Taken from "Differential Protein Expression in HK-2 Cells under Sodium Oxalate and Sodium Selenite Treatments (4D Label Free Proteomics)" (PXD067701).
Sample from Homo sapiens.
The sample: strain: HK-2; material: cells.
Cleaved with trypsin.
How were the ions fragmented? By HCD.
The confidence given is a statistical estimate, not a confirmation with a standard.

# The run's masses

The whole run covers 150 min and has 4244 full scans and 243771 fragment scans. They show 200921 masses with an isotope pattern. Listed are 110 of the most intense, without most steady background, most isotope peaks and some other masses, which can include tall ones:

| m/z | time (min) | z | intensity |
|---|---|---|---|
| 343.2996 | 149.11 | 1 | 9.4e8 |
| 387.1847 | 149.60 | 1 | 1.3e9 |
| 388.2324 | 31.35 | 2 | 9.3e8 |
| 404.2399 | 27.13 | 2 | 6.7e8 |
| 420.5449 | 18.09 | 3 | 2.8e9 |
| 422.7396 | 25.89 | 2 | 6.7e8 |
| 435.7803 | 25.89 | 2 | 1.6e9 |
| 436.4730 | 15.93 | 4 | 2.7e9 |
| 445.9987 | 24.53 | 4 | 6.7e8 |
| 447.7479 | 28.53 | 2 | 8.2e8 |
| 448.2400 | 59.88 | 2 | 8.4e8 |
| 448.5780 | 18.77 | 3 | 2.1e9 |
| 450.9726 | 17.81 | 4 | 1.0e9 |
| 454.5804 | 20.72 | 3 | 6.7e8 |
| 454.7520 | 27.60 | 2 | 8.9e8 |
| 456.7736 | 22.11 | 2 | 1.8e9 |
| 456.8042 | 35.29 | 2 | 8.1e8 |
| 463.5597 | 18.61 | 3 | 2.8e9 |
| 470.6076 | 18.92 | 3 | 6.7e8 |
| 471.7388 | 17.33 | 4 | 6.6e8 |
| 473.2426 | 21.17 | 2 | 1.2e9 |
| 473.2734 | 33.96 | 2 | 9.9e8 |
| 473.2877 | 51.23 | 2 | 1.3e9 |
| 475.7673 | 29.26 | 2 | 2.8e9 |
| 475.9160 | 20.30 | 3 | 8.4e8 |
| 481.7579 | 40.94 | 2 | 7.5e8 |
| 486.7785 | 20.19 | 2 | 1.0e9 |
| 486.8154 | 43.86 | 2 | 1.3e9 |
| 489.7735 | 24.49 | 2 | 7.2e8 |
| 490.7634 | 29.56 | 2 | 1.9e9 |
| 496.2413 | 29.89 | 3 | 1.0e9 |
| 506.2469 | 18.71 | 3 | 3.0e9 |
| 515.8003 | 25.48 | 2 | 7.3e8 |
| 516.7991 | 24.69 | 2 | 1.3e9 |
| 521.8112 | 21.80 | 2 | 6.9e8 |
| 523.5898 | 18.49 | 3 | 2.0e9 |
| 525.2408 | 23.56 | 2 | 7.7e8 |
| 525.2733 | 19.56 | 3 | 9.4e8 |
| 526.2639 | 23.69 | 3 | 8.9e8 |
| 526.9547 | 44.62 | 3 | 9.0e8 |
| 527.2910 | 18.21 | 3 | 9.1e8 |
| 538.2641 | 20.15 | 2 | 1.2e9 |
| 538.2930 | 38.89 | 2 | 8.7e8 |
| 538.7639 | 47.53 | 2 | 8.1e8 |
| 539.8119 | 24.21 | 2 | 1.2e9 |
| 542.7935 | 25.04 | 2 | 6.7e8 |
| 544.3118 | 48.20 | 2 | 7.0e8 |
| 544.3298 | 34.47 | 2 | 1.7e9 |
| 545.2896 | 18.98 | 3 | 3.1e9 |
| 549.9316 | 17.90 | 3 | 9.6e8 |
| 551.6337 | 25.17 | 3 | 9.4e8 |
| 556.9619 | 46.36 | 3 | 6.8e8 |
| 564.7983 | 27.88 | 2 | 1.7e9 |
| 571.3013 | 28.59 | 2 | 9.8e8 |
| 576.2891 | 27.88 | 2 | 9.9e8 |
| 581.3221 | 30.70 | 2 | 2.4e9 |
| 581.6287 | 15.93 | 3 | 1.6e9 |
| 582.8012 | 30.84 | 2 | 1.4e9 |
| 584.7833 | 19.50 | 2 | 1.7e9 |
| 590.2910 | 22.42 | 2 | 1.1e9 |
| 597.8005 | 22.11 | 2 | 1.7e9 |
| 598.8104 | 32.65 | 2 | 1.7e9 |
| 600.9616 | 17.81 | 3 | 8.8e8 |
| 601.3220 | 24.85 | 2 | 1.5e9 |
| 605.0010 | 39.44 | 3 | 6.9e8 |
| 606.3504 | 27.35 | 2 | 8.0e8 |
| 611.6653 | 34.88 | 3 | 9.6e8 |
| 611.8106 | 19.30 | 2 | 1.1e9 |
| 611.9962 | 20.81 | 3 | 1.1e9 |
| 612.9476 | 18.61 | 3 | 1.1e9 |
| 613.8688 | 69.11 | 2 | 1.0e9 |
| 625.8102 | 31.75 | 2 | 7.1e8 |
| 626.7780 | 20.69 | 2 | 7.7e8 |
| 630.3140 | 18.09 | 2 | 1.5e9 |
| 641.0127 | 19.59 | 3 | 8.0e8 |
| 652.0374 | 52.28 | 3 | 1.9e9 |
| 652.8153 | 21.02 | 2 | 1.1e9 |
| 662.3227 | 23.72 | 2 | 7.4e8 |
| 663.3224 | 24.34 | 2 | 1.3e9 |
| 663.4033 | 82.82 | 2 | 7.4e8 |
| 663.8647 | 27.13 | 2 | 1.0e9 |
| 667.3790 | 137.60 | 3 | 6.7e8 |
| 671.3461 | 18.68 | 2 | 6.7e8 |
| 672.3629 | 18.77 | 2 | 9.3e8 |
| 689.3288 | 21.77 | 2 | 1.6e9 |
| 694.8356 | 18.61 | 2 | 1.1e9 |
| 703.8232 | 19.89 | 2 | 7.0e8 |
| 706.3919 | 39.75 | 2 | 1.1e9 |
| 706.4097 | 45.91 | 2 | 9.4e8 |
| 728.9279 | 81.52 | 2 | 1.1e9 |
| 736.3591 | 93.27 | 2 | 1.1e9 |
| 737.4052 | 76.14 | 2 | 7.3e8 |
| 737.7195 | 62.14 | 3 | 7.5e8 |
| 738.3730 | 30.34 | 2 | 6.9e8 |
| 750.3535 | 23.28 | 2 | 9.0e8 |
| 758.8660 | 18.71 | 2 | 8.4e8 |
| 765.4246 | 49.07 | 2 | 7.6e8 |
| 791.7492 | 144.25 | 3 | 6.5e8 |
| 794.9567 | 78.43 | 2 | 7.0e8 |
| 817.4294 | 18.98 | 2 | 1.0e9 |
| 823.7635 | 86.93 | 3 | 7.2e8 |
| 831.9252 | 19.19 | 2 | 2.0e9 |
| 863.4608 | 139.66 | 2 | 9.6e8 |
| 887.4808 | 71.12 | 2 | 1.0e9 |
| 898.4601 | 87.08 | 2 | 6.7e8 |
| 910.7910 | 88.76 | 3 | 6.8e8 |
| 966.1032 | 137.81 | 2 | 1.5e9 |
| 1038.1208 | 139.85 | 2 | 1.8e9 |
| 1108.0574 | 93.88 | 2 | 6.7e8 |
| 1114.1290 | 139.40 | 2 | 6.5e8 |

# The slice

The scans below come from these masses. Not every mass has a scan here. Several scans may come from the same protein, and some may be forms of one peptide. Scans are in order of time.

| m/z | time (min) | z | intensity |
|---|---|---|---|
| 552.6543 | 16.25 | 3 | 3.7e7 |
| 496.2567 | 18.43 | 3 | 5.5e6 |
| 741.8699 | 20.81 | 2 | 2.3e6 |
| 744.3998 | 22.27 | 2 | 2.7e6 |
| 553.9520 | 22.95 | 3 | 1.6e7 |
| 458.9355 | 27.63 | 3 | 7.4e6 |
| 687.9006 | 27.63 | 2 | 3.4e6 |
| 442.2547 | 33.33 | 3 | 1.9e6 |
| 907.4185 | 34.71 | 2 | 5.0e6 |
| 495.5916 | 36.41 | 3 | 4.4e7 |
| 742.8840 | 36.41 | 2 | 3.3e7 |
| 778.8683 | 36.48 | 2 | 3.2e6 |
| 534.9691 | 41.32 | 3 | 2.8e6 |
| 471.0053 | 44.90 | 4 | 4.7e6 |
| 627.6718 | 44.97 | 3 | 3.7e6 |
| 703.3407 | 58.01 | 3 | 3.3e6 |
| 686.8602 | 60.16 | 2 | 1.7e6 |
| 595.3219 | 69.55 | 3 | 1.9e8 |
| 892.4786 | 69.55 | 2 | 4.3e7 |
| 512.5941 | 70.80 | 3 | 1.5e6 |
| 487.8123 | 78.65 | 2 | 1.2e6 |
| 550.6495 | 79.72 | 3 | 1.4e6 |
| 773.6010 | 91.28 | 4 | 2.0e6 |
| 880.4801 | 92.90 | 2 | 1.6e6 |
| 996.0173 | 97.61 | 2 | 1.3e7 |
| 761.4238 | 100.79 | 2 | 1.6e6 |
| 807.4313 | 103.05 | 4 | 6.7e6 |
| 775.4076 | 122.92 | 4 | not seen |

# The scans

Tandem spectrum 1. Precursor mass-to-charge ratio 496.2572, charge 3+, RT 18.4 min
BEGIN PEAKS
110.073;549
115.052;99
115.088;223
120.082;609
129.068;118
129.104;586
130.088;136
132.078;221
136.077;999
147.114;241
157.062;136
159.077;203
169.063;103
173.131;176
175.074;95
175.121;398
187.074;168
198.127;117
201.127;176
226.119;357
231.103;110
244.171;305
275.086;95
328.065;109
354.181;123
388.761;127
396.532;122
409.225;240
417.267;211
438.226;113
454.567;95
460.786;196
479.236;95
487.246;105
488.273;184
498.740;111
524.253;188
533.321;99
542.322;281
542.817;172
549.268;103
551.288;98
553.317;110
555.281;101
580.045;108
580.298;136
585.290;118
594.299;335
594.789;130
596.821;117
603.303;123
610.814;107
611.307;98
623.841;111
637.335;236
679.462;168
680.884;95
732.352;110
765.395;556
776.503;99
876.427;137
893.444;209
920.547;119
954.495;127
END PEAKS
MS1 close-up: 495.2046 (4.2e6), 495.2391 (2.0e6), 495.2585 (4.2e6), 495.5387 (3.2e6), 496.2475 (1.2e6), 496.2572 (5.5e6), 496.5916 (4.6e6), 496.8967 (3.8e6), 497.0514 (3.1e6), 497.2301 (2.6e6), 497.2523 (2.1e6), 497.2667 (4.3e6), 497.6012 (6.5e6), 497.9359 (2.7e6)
Putative peptide: NC(cam)EYSGPPKPLPK 99%
Protein: NPC intracellular cholesterol transporter 1 (NPC1, O15118)
Ions assigned:
129.104 y1-H2O
130.088 y1-NH3
136.077 imm. Y
147.114 y1
244.171 y2
275.086 b2
388.761 y7²⁺
417.267 y8²⁺
460.786 y9²⁺
533.321 y10-H2O²⁺
542.322 y10²⁺
679.462 y6
776.503 y7
920.547 y9

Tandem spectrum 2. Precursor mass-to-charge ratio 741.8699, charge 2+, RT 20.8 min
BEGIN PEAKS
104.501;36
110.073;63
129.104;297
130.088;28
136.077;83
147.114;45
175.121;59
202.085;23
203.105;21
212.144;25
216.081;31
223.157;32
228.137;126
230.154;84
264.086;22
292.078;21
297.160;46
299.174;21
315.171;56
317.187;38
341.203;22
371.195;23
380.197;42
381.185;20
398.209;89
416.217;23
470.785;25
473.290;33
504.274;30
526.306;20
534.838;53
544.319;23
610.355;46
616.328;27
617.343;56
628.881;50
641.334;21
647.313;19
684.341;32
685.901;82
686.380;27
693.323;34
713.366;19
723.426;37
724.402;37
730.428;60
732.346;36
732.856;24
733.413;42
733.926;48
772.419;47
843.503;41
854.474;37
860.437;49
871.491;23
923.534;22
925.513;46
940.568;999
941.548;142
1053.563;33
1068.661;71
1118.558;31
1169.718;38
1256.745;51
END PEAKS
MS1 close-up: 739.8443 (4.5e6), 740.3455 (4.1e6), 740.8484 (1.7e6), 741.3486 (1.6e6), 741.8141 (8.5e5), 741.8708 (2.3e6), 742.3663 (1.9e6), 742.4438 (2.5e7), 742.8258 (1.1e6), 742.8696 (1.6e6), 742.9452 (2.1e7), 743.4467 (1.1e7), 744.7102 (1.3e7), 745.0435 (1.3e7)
Putative peptide: GDQEQAMLHAVQR 90%
Protein: Ras GTPase-activating-like protein IQGAP3 (IQGAP3, Q86VI3)
Ions assigned:
110.073 imm. H
175.121 y1
473.290 y4
610.355 y5
647.313 y11-NH3²⁺
713.366 y12²⁺
723.426 y6
732.856 precursor-H2O²⁺
854.474 y7
925.513 y8
1053.563 y9

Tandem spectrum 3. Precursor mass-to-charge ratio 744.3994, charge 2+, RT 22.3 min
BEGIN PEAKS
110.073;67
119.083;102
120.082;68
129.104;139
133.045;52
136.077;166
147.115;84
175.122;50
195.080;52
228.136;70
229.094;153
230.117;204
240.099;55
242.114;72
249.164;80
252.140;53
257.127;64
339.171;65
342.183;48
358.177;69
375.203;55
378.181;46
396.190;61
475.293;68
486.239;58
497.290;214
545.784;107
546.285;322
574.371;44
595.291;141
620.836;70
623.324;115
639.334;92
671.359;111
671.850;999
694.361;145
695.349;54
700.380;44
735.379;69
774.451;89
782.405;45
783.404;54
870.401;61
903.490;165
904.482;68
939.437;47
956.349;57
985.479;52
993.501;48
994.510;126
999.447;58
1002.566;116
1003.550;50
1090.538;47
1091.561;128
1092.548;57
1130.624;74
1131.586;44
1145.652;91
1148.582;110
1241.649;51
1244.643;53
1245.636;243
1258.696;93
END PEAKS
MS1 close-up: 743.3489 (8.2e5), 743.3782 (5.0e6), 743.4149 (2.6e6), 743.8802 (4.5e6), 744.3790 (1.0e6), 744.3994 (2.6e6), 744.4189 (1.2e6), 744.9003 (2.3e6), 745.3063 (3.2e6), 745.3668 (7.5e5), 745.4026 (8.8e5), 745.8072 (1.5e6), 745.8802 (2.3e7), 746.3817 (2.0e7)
Putative peptide: TQQQVEAEVTNIK 99%
Protein: COP9 signalosome complex subunit 7b (COPS7B, Q9H9Q2)
Ions assigned:
129.104 y1-H2O
147.115 y1
230.117 b2
358.177 b3
475.293 y4
486.239 b4
574.371 y5
620.836 y11-H2O²⁺
774.451 y7
903.490 y8
1002.566 y9
1130.624 y10
1241.649 y11-NH3
1258.696 y11

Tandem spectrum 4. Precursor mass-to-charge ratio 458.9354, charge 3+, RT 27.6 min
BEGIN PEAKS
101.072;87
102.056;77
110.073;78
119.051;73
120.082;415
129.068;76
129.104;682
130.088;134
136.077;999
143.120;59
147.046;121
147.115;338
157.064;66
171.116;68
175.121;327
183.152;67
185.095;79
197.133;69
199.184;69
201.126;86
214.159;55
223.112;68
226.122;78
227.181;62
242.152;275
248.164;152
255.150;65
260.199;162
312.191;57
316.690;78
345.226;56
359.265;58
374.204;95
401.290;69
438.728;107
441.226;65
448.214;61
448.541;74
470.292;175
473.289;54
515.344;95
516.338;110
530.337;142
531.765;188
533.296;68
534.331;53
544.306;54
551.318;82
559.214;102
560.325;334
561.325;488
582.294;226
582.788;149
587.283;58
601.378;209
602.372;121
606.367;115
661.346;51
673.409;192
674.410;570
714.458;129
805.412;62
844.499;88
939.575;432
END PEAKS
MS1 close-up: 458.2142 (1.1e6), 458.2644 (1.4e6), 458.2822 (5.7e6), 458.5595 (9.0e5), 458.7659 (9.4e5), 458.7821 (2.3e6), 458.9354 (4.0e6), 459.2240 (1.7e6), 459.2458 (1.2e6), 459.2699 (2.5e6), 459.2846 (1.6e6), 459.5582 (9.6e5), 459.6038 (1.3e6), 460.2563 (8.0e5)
Putative peptide: YGSKPQIAEIIR 99%
Protein: Pumilio homolog 3 (PUM3, Q15397)
Ions assigned:
101.072 imm. Q
102.056 imm. E
136.077 imm. Y
175.121 y1
401.290 y3
470.292 y8²⁺
530.337 y4
544.306 b10²⁺
601.378 y5
606.367 y11²⁺
661.346 b6
714.458 y6
939.575 y8

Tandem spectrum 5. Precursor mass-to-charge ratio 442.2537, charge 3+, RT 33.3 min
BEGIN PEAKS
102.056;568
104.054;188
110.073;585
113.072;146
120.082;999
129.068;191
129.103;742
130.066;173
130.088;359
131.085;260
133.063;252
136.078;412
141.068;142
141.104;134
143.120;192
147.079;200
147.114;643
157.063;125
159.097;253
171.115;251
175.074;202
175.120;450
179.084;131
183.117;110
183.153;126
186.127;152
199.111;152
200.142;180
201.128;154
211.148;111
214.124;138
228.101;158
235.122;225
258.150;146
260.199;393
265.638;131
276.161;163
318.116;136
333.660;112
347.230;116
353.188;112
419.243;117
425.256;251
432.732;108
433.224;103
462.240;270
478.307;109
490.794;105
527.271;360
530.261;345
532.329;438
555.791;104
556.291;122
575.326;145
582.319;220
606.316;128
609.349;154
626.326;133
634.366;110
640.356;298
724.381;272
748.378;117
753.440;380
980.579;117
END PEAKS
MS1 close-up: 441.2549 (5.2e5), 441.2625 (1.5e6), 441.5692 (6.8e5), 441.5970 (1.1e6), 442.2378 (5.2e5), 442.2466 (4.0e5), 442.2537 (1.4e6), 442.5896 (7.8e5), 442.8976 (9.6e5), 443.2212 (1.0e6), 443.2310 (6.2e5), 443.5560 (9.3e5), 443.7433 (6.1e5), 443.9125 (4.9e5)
Putative peptide: SSAVNILLGHGTR 99%
Protein: NPC intracellular cholesterol transporter 1 (NPC1, O15118)
Ions assigned:
110.073 imm. H
147.079 a2
157.063 b2-H2O
175.074 b2
175.120 y1
228.101 b3-H2O
276.161 y2
425.256 y8-NH3²⁺
490.794 y9²⁺
527.271 y5
640.356 y6
753.440 y7
980.579 y9

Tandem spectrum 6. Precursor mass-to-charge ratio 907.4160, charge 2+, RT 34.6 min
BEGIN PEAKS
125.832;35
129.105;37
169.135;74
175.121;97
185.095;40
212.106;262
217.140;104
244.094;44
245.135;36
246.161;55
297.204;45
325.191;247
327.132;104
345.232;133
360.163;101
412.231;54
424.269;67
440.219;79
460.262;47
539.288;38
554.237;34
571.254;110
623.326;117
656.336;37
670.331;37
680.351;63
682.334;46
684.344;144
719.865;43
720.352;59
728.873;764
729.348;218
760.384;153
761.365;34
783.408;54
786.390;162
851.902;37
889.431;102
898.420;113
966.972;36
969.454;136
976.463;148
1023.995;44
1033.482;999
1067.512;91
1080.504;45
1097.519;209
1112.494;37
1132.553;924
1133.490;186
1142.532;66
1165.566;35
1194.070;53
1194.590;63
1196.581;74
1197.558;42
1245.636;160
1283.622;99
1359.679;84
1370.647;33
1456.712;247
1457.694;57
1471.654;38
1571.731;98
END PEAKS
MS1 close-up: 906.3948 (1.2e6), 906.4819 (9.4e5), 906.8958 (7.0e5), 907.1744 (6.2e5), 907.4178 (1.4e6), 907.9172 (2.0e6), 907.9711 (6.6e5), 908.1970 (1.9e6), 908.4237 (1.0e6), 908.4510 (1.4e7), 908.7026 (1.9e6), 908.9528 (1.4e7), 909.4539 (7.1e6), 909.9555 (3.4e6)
Putative peptide: GAEDGTSVQASESC(cam)LFR 90%
Protein: NPC intracellular cholesterol transporter 1 (NPC1, O15118)
Ions assigned:
175.121 y1
898.420 y7
969.454 y8
1097.519 y9
1196.581 y10
1283.622 y11

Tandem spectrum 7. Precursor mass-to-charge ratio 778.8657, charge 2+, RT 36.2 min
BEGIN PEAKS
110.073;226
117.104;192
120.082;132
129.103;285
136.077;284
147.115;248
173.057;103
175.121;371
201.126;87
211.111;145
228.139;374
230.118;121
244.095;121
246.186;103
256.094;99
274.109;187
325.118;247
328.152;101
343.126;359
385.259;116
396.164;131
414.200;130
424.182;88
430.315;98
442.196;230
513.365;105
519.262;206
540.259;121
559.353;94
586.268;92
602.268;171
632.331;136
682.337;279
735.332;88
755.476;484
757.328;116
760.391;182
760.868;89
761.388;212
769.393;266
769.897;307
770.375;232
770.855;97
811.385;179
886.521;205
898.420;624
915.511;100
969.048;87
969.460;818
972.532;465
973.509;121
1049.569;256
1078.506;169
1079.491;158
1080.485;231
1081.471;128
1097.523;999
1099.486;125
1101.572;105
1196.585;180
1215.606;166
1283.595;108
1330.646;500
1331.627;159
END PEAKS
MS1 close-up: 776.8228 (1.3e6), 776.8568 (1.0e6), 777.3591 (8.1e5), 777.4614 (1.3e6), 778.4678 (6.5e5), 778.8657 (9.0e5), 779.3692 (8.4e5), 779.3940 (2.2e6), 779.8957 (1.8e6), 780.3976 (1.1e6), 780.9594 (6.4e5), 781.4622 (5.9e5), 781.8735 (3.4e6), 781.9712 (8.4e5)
Relative to scan 6, the neutral mass is about 257.10 Da lighter. Recurring here: scan 6's y1, y7, y8, y9 and y10.
Putative peptide: DGTSVQASESC(cam)LFR 99%
Protein: NPC intracellular cholesterol transporter 1 (NPC1, O15118)
Ions assigned:
120.082 imm. F
173.057 b2
175.121 y1
256.094 b3-H2O
274.109 b3
343.126 b4-H2O
442.196 b5-H2O
540.259 y9-H2O²⁺
682.337 y5
811.385 y6
898.420 y7
969.460 y8
1079.491 y9-H2O
1080.485 y9-NH3
1097.523 y9
1196.585 y10

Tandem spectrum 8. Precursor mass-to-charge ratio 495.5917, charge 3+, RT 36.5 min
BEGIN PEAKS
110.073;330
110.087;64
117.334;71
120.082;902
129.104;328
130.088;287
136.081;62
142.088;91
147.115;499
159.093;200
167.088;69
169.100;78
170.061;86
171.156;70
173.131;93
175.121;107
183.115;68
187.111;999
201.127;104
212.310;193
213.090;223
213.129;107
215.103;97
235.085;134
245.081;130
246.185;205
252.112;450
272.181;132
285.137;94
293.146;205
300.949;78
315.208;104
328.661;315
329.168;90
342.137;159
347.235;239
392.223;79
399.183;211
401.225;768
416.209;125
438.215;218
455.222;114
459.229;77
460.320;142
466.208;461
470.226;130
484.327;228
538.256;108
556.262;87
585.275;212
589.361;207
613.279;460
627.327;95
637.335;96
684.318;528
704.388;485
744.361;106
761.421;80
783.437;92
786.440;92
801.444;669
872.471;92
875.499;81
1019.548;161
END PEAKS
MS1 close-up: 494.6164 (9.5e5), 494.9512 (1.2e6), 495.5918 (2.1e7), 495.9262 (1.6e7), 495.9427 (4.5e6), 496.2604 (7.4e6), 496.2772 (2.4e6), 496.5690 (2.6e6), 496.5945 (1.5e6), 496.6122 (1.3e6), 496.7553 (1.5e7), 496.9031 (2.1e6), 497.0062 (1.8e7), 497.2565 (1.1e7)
Putative peptide: DVNHFAPDELTVK 99%
Protein: Heat shock protein beta-1 (HSPB1, P04792)
Ions assigned:
110.073 imm. H
120.082 imm. F
129.104 y1-H2O
130.088 y1-NH3
147.115 y1
169.100 internal AP
173.131 internal TV-CO
183.115 internal TV-H2O
187.111 a2
201.127 internal TV
213.090 internal PD
215.103 b2
245.081 internal DE
246.185 y2
252.112 internal NH
285.137 internal HF
347.235 y3
392.223 y7-H2O²⁺
399.183 internal NHF
401.225 y7²⁺
438.215 a4
455.222 internal PDEL
460.320 y4
466.208 b4
589.361 y5
613.279 b5
627.327 y11-NH3²⁺
684.318 b6
704.388 y6
783.437 y7-H2O
801.444 y7
872.471 y8
1019.548 y9

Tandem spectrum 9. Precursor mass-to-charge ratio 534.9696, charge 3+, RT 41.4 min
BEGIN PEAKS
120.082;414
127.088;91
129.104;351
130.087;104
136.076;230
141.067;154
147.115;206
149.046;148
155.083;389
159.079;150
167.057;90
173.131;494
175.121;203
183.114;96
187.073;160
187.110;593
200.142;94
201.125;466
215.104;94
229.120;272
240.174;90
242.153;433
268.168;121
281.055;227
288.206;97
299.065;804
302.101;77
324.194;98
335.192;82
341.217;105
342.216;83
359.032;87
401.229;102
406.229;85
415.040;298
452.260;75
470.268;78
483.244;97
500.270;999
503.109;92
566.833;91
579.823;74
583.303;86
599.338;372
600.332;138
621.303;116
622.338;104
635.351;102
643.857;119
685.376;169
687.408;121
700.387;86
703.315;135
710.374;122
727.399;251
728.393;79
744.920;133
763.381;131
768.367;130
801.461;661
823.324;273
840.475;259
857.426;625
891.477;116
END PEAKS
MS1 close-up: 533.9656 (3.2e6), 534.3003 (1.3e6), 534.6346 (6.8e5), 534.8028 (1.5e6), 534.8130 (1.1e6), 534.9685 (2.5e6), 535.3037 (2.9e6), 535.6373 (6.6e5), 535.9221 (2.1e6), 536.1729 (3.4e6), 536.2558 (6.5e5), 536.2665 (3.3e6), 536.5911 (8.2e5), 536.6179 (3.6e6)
Putative peptide: not identified

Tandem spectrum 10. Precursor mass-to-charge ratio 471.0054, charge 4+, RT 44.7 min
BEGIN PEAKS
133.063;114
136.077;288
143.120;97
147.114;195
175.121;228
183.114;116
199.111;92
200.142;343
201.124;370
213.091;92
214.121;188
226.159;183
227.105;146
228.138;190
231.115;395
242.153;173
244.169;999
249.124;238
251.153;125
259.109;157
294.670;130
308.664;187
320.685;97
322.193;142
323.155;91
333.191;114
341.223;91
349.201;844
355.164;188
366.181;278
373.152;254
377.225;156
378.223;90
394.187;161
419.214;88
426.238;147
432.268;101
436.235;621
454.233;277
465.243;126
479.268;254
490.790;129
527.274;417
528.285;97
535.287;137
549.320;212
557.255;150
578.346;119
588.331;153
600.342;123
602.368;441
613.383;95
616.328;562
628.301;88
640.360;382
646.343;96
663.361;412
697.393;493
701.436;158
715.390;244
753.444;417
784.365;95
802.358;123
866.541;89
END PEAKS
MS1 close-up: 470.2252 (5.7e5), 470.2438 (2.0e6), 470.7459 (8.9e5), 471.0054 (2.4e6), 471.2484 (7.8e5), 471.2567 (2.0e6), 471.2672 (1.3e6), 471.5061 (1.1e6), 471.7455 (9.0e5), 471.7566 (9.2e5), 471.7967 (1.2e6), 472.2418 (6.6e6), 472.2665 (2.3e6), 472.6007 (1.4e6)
Against scan 5, this peptide measures about 556.25 Da heavier. The peaks in common include scan 5's y1, y5, y6, y7 and y9²⁺.
Putative peptide: GGHAAYSSAVNILLGHGTR 99%
Protein: NPC intracellular cholesterol transporter 1 (NPC1, O15118)
Ions assigned:
136.077 imm. Y
175.121 y1
214.121 y6³⁺
320.685 y6²⁺
333.191 y3
377.225 y7²⁺
394.187 b5
490.790 y9²⁺
527.274 y5
557.255 b6
640.360 y6
753.444 y7
802.358 b9

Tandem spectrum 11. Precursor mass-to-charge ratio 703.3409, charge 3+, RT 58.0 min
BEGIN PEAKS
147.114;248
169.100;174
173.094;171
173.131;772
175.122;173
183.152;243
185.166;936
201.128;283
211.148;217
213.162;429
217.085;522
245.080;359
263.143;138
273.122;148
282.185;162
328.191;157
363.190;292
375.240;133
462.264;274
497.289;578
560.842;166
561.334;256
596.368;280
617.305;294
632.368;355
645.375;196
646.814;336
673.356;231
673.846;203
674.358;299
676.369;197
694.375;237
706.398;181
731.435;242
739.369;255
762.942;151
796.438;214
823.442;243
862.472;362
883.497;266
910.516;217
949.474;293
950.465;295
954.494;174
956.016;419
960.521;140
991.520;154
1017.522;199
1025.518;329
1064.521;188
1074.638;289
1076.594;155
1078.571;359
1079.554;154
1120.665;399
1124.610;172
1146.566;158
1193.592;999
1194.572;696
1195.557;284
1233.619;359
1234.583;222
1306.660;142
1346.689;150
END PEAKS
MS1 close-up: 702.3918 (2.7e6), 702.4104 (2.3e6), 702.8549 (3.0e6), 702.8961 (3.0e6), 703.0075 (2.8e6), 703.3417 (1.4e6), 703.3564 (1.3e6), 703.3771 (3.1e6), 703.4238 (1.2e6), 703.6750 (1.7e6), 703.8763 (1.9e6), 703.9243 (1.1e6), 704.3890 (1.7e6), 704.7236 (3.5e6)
Putative peptide: no confident match

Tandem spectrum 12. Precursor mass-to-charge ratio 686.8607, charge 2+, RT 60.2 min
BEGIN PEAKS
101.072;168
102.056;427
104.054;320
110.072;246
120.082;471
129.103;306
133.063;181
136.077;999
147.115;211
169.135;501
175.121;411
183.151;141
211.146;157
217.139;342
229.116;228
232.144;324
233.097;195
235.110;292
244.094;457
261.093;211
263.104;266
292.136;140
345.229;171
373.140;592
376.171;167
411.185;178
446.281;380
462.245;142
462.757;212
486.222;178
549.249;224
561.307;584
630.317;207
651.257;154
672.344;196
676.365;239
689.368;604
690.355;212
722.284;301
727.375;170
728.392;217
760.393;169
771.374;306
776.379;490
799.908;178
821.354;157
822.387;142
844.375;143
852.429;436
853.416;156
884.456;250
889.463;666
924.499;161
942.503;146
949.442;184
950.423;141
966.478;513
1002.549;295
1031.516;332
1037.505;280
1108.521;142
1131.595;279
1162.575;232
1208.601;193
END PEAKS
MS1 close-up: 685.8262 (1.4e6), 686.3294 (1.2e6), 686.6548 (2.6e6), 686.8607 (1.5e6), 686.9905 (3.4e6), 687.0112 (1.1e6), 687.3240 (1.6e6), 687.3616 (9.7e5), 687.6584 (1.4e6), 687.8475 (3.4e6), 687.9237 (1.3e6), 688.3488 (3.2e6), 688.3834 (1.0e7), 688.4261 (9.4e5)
Putative peptide: LPMFLSDNPNPK 99%
Protein: NPC intracellular cholesterol transporter 1 (NPC1, O15118)
Ions assigned:
104.054 imm. M
120.082 imm. F
129.103 y1-H2O
147.115 y1
183.151 a2
211.146 b2
630.317 y11²⁺
689.368 b6
771.374 y7
884.456 y8
1031.516 y9
1162.575 y10
1208.601 b11-H2O

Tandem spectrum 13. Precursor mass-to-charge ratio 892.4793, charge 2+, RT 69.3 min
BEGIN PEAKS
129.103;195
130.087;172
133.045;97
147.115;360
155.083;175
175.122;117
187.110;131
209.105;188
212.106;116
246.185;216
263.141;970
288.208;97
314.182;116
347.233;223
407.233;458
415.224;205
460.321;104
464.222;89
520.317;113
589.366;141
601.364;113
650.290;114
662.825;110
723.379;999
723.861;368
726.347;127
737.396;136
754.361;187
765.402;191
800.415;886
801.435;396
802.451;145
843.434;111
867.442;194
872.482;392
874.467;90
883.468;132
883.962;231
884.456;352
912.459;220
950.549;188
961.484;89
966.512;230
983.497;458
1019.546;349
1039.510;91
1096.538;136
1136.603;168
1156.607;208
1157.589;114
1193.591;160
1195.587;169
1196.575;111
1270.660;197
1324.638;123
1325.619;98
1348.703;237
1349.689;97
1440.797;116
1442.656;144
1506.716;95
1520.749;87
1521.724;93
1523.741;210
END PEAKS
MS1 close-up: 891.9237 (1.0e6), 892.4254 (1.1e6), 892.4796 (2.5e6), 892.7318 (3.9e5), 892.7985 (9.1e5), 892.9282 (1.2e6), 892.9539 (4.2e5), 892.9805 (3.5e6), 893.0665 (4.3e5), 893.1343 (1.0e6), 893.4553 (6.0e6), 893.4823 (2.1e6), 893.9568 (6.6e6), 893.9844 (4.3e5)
Relative to scan 8, the neutral mass is about 299.19 Da heavier. Shared peaks include that scan's y1, y2, y3, y4, y5, y7, y8 and y9. Shifted by that mass: that scan's b4 to 765.402 (b7 here), b5 to 912.459 (b8 here), b6 to 983.497 (b9 here).
Putative peptide: VSLDVNHFAPDELTVK 99%
Protein: Heat shock protein beta-1 (HSPB1, P04792)
Ions assigned:
129.103 y1-H2O
130.087 y1-NH3
147.115 y1
187.110 b2
246.185 y2
347.233 y3
415.224 b4
460.321 y4
589.366 y5
662.825 b12²⁺
765.402 b7
801.435 y7
872.482 y8
883.468 precursor-H2O²⁺
883.962 precursor-NH3²⁺
884.456 precursor-NH3²⁺+i
912.459 b8
983.497 b9
1019.546 y9
1156.607 y10
1195.587 b11
1270.660 y11
1324.638 b12
1520.749 b14-H2O
1521.724 b14-NH3

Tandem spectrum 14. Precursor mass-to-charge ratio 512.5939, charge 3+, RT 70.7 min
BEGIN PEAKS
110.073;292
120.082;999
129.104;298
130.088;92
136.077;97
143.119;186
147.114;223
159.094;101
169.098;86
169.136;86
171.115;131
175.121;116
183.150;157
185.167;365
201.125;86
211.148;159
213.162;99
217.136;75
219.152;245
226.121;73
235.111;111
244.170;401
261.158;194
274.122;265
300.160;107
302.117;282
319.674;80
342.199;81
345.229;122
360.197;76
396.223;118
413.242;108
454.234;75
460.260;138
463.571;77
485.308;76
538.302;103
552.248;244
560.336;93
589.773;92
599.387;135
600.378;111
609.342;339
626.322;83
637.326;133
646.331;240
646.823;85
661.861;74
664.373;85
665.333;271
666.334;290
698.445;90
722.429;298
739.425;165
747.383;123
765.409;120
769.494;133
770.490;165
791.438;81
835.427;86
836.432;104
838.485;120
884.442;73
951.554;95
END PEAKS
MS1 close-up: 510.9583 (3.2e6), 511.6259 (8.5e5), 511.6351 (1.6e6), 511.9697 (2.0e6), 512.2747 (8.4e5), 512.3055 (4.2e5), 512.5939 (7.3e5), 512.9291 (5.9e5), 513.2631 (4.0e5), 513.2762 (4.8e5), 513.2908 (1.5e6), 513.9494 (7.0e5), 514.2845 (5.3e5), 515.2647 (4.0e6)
Putative peptide: FLPM(ox)FLSDNPNPK 35%
Protein: NPC intracellular cholesterol transporter 1 (NPC1, O15118), if the peptide is right
Ions assigned:
120.082 imm. F
129.104 y1-H2O
130.088 y1-NH3
147.114 y1
244.170 y2
261.158 b2
463.571 y12³⁺
589.773 y10²⁺
666.334 y6-H2O
747.383 b6-H2O
765.409 b6
884.442 y8

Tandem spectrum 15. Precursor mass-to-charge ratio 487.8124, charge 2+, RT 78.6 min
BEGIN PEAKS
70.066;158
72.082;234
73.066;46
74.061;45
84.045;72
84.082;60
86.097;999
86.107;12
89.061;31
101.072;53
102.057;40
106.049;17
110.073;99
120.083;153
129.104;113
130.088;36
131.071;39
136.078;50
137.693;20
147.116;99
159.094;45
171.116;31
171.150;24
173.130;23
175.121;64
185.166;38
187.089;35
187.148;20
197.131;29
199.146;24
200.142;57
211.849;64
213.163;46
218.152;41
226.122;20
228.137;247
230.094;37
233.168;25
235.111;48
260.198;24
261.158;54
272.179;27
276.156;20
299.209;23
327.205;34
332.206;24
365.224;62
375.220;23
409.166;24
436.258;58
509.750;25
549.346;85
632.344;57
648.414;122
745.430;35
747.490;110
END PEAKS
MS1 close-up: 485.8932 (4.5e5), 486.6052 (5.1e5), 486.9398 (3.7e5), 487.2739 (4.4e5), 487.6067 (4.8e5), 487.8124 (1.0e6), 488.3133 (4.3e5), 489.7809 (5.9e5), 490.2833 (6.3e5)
Putative peptide: GGIVVLAFAK 99%
Protein: NPC intracellular cholesterol transporter 1 (NPC1, O15118)
Ions assigned:
72.082 imm. V
84.082 imm. K-NH3
86.097 imm. L/I
120.083 imm. F
129.104 y1-H2O
130.088 y1-NH3
147.116 y1
171.116 internal GI
171.150 internal VV-CO
185.166 internal IV-CO
199.146 internal VV
200.142 a3
213.163 internal IV
218.152 y2
228.137 b3
299.209 a4
327.205 b4
365.224 y3
436.258 y4
549.346 y5
648.414 y6
747.490 y7

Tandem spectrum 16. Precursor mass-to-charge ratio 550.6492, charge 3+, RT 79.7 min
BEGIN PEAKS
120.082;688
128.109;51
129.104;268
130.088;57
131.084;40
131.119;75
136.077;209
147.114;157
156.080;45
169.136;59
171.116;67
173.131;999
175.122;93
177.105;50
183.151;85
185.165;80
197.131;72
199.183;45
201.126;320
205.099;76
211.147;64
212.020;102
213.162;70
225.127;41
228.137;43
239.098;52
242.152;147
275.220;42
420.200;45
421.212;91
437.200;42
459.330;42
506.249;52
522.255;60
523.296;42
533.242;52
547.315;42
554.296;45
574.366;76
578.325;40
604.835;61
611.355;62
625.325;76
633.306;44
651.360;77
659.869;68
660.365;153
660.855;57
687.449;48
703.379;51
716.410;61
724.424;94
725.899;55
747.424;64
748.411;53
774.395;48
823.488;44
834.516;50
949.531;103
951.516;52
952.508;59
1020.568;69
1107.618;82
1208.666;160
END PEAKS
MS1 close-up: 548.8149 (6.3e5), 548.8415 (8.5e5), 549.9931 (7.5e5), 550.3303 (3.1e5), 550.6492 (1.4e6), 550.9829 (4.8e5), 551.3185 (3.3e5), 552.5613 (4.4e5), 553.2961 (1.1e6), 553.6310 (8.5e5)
Putative peptide: TVLQTSADFIDALKK 99%
Protein: NPC intracellular cholesterol transporter 1 (NPC1, O15118)
Ions assigned:
120.082 imm. F
129.104 y1-H2O
130.088 y1-NH3
147.114 y1
173.131 a2
185.165 internal VL-CO
201.126 b2
213.162 internal VL
242.152 internal LQ
459.330 y4
574.366 y5
604.835 y11²⁺
659.869 y12-H2O²⁺
660.365 y12-NH3²⁺
687.449 y6
716.410 y13-H2O²⁺
834.516 y7
949.531 y8
1020.568 y9
1107.618 y10
1208.666 y11

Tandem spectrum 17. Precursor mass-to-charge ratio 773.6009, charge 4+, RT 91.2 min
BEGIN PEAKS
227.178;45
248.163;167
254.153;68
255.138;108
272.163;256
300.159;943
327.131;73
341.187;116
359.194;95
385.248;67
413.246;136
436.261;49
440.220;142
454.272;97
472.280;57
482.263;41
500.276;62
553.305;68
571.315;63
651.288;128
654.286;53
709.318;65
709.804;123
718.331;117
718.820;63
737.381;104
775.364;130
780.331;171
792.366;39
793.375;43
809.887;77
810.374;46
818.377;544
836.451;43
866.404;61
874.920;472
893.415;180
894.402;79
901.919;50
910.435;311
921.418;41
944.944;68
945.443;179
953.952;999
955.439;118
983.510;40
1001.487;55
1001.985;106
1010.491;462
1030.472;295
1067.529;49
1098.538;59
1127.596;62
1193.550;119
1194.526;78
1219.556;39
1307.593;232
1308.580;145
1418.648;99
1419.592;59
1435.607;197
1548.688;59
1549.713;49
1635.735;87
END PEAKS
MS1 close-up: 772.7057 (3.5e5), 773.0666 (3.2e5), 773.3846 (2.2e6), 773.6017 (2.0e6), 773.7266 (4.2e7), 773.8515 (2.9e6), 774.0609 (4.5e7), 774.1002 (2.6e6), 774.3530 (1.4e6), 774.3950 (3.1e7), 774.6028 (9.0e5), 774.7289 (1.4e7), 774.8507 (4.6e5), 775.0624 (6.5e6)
Putative peptide: RVPDITEC(cam)KEEDIMC(cam)MYEAEMQWK 60%
Protein: NADH dehydrogenase [ubiquinone] 1 beta subcomplex subunit 10 (NDUFB10, O96000), if the peptide is right
Ions assigned:
792.366 y6
793.375 b13²⁺
921.418 y7

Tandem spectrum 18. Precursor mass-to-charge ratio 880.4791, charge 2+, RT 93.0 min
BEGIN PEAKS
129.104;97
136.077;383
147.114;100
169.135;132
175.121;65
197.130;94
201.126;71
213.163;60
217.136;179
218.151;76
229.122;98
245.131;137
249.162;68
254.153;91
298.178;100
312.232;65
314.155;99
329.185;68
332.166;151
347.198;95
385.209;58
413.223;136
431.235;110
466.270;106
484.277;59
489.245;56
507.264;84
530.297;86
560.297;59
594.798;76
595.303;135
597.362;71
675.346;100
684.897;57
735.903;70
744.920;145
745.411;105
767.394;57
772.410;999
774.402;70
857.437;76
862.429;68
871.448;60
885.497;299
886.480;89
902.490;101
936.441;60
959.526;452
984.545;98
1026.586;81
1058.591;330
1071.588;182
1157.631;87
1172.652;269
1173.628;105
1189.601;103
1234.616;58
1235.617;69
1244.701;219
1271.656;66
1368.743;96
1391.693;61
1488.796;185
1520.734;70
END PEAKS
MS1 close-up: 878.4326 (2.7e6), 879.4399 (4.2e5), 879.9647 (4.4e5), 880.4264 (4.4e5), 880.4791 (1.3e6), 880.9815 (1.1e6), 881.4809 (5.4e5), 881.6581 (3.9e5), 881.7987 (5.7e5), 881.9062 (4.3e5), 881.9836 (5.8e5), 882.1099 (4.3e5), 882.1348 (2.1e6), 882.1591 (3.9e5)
Putative peptide: LDYPVTSVLPPASLC(cam)K 99%
Protein: Pituitary tumor-transforming gene 1 protein-interacting protein (PTTG1IP, P53801)
Ions assigned:
129.104 y1-H2O
136.077 imm. Y
147.114 y1
201.126 a2
229.122 b2
298.178 internal PVT
385.209 internal PVTS
466.270 internal PPASL
484.277 y9-NH3²⁺
489.245 y4-H2O
507.264 y4
560.297 y5-H2O
597.362 internal PVTSVL
675.346 y6
684.897 y13²⁺
772.410 y7
857.437 b8-H2O
871.448 precursor-H2O²⁺
885.497 y8
984.545 y9
1071.588 y10
1172.652 y11
1368.743 y13

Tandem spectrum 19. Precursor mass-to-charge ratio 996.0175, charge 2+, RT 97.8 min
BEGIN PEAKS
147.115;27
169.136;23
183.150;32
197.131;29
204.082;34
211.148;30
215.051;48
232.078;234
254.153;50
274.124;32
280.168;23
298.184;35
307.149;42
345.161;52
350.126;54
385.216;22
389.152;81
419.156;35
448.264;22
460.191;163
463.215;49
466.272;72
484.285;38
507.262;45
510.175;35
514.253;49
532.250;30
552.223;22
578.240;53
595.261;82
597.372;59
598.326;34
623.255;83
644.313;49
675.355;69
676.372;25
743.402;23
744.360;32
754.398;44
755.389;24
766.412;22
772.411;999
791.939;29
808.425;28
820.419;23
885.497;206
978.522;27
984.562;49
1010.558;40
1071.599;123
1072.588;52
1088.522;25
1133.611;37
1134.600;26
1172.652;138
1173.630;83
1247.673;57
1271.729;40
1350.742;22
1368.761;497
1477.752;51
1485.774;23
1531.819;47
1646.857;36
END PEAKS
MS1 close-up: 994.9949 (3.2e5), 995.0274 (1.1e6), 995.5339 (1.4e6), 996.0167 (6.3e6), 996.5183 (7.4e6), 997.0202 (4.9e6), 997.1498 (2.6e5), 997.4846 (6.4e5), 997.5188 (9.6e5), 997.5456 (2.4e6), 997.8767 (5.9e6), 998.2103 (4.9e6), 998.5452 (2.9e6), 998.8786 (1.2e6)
Relative to scan 18, the neutral mass is about 231.08 Da heavier. Recurring here: that scan's y4, y6, y7, y8, y9, y10, y11 and y13. Shifted by that mass: scan 18's b2 to 460.191 (b4 here).
Putative peptide: AC(cam)LDYPVTSVLPPASLC(cam)K 99%
Protein: Pituitary tumor-transforming gene 1 protein-interacting protein (PTTG1IP, P53801)
Ions assigned:
147.115 y1
169.136 internal PV-CO
183.150 internal LP-CO
197.131 internal PV
204.082 a2
211.148 internal LP
232.078 b2
274.124 internal C(cam)L
307.149 y2
345.161 b3
389.152 internal C(cam)LD
460.191 b4
466.272 internal PPASL
484.285 internal PVTSV
507.262 y4
595.261 a5
623.255 b5
675.355 y6
676.372 y13-NH3²⁺
754.398 y7-H2O
755.389 y7-NH3
766.412 y14²⁺
772.411 y7
885.497 y8
984.562 y9
1071.599 y10
1088.522 b10-H2O
1172.652 y11
1271.729 y12
1350.742 y13-H2O
1368.761 y13
1531.819 y14
1646.857 y15

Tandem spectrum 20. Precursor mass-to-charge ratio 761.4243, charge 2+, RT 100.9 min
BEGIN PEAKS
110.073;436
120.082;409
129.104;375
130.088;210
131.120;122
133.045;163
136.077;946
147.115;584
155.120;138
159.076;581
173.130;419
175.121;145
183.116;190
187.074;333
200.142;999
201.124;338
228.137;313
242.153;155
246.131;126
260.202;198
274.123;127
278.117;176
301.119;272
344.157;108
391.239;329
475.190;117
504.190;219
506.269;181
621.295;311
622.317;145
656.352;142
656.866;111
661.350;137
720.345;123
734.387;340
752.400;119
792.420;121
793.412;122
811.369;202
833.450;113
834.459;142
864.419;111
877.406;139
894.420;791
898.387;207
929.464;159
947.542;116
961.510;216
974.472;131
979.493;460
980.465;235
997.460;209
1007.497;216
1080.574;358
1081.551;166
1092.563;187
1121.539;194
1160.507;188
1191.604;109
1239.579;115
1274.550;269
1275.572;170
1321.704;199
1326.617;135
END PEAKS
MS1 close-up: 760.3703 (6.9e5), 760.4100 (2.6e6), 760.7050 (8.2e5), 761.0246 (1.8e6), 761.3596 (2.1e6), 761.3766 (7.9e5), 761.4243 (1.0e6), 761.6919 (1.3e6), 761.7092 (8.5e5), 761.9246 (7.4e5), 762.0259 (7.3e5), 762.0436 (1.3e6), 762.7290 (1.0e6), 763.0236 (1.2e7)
Putative peptide: TVLQTSADFIDALK 45%
Protein: NPC intracellular cholesterol transporter 1 (NPC1, O15118), if the peptide is right
Ions assigned:
120.082 imm. F
129.104 y1-H2O
130.088 y1-NH3
147.115 y1
173.130 a2
183.116 b2-H2O
201.124 b2
260.202 y2
661.350 y12²⁺
752.400 precursor-H2O²⁺
961.510 y9-H2O
979.493 y9
1080.574 y10
1191.604 b11
1321.704 y12

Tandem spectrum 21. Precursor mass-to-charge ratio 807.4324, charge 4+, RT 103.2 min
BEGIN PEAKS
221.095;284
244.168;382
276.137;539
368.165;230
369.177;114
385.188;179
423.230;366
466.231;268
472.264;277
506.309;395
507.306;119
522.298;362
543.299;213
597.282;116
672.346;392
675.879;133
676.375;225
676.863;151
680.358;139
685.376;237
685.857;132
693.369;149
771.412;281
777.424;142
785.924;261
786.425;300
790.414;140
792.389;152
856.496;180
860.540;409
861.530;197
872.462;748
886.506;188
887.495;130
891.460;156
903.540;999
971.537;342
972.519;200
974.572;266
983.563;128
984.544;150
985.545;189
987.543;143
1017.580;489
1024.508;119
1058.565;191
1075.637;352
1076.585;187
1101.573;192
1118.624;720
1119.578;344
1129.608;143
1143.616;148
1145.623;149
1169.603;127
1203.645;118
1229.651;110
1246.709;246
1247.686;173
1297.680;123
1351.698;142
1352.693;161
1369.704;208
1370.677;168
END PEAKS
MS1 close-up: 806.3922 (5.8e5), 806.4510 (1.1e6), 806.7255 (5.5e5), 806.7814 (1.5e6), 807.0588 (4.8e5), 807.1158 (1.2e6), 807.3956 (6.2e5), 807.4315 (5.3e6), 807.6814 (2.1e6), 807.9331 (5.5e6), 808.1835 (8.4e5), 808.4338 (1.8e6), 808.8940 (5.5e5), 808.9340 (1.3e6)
Putative peptide: KYTLPPGVDPTQVSSSLSPEGTLTVEAPMPK 90%
Protein: Heat shock protein beta-1 (HSPB1, P04792)
Ions assigned:
244.168 y2
369.177 internal PGVD
466.231 internal PPGVD
472.264 y4
506.309 b4
543.299 y5
672.346 y6
771.412 y7
785.924 b15²⁺
786.425 b15²⁺+i
856.496 b8
872.462 y8
971.537 b9
985.545 y9
1119.578 y22-H2O²⁺
1143.616 y11
1169.603 b11
1297.680 b12
1351.698 y13-H2O
1352.693 y13-NH3
1369.704 y13

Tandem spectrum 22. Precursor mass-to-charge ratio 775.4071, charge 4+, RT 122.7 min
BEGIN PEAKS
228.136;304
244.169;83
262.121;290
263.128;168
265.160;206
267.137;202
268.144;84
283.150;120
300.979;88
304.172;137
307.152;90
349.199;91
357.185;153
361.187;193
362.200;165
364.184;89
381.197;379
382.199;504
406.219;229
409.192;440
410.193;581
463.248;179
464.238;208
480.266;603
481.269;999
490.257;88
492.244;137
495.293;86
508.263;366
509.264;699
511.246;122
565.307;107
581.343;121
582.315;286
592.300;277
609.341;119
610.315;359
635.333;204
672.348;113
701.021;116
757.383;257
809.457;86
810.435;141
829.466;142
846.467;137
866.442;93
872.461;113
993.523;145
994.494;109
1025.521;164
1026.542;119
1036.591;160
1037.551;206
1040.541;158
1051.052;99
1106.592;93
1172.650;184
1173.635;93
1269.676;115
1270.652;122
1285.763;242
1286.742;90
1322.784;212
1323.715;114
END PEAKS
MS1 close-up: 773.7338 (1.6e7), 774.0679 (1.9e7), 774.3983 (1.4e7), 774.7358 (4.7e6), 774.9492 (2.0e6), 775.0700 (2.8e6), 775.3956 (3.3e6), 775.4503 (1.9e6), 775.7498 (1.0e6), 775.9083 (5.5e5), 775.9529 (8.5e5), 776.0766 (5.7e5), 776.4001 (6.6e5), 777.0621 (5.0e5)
Compared with scan 21, this peptide measures about 128.10 Da lighter. The peaks in common include scan 21's y2, y6 and y8.
Putative peptide: YTLPPGVDPTQVSSSLSPEGTLTVEAPMPK 60%
Protein: Heat shock protein beta-1 (HSPB1, P04792), if the peptide is right
Ions assigned:
244.169 y2
672.348 y6
872.461 y8

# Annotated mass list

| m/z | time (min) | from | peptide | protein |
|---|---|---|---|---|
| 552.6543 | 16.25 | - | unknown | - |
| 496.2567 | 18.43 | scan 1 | NC(cam)EYSGPPKPLPK | NPC1 |
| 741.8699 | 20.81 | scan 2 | GDQEQAMLHAVQR | IQGAP3 |
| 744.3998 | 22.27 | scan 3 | TQQQVEAEVTNIK | COPS7B |
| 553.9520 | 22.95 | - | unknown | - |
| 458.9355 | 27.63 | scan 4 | YGSKPQIAEIIR | PUM3 |
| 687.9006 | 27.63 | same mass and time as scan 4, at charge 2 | YGSKPQIAEIIR | PUM3 |
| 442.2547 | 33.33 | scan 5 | SSAVNILLGHGTR | NPC1 |
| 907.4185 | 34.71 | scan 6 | GAEDGTSVQASESC(cam)LFR | NPC1 |
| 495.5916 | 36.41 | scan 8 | DVNHFAPDELTVK | HSPB1 |
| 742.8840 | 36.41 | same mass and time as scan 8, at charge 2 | DVNHFAPDELTVK | HSPB1 |
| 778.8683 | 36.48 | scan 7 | DGTSVQASESC(cam)LFR | NPC1 |
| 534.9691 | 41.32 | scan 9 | unknown | - |
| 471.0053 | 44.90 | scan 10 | GGHAAYSSAVNILLGHGTR | NPC1 |
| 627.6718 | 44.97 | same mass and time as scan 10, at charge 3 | GGHAAYSSAVNILLGHGTR | NPC1 |
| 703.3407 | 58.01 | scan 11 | unknown | - |
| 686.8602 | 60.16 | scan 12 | LPMFLSDNPNPK | NPC1 |
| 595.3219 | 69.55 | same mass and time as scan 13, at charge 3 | VSLDVNHFAPDELTVK | HSPB1 |
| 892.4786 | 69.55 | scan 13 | VSLDVNHFAPDELTVK | HSPB1 |
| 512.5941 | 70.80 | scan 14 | FLPM(ox)FLSDNPNPK (only a guess) | NPC1, if the peptide is right |
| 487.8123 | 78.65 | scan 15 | GGIVVLAFAK | NPC1 |
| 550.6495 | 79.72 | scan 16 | TVLQTSADFIDALKK | NPC1 |
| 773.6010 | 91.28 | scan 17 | RVPDITEC(cam)KEEDIMC(cam)MYEAEMQWK (uncertain) | NDUFB10, if the peptide is right |
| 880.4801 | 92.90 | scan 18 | LDYPVTSVLPPASLC(cam)K | PTTG1IP |
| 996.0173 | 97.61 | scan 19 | AC(cam)LDYPVTSVLPPASLC(cam)K | PTTG1IP |
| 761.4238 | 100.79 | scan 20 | TVLQTSADFIDALK (only a guess) | NPC1, if the peptide is right |
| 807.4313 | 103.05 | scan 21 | KYTLPPGVDPTQVSSSLSPEGTLTVEAPMPK | HSPB1 |
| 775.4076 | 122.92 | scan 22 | YTLPPGVDPTQVSSSLSPEGTLTVEAPMPK (uncertain) | HSPB1, if the peptide is right |

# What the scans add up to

- Scans 1, 5, 6, 7, 10, 12, 15 and 16: 8 peptides of NPC intracellular cholesterol transporter 1 (NPC1, O15118). These scans cover residues 41-53, 803-819, 999-1010, 1014-1032, 1043-1057 and 1208-1217 of its 1278 residues. Scans 14 and 20 may belong here too.
- Scans 8, 13 and 21: 3 peptides of Heat shock protein beta-1 (HSPB1, P04792). These scans cover residues 97-112 and 141-171 of its 205 residues. Scan 22 may belong here too.
- Scans 18 and 19: 2 peptides of Pituitary tumor-transforming gene 1 protein-interacting protein (PTTG1IP, P53801). These scans cover residues 65-82 of its 180 residues.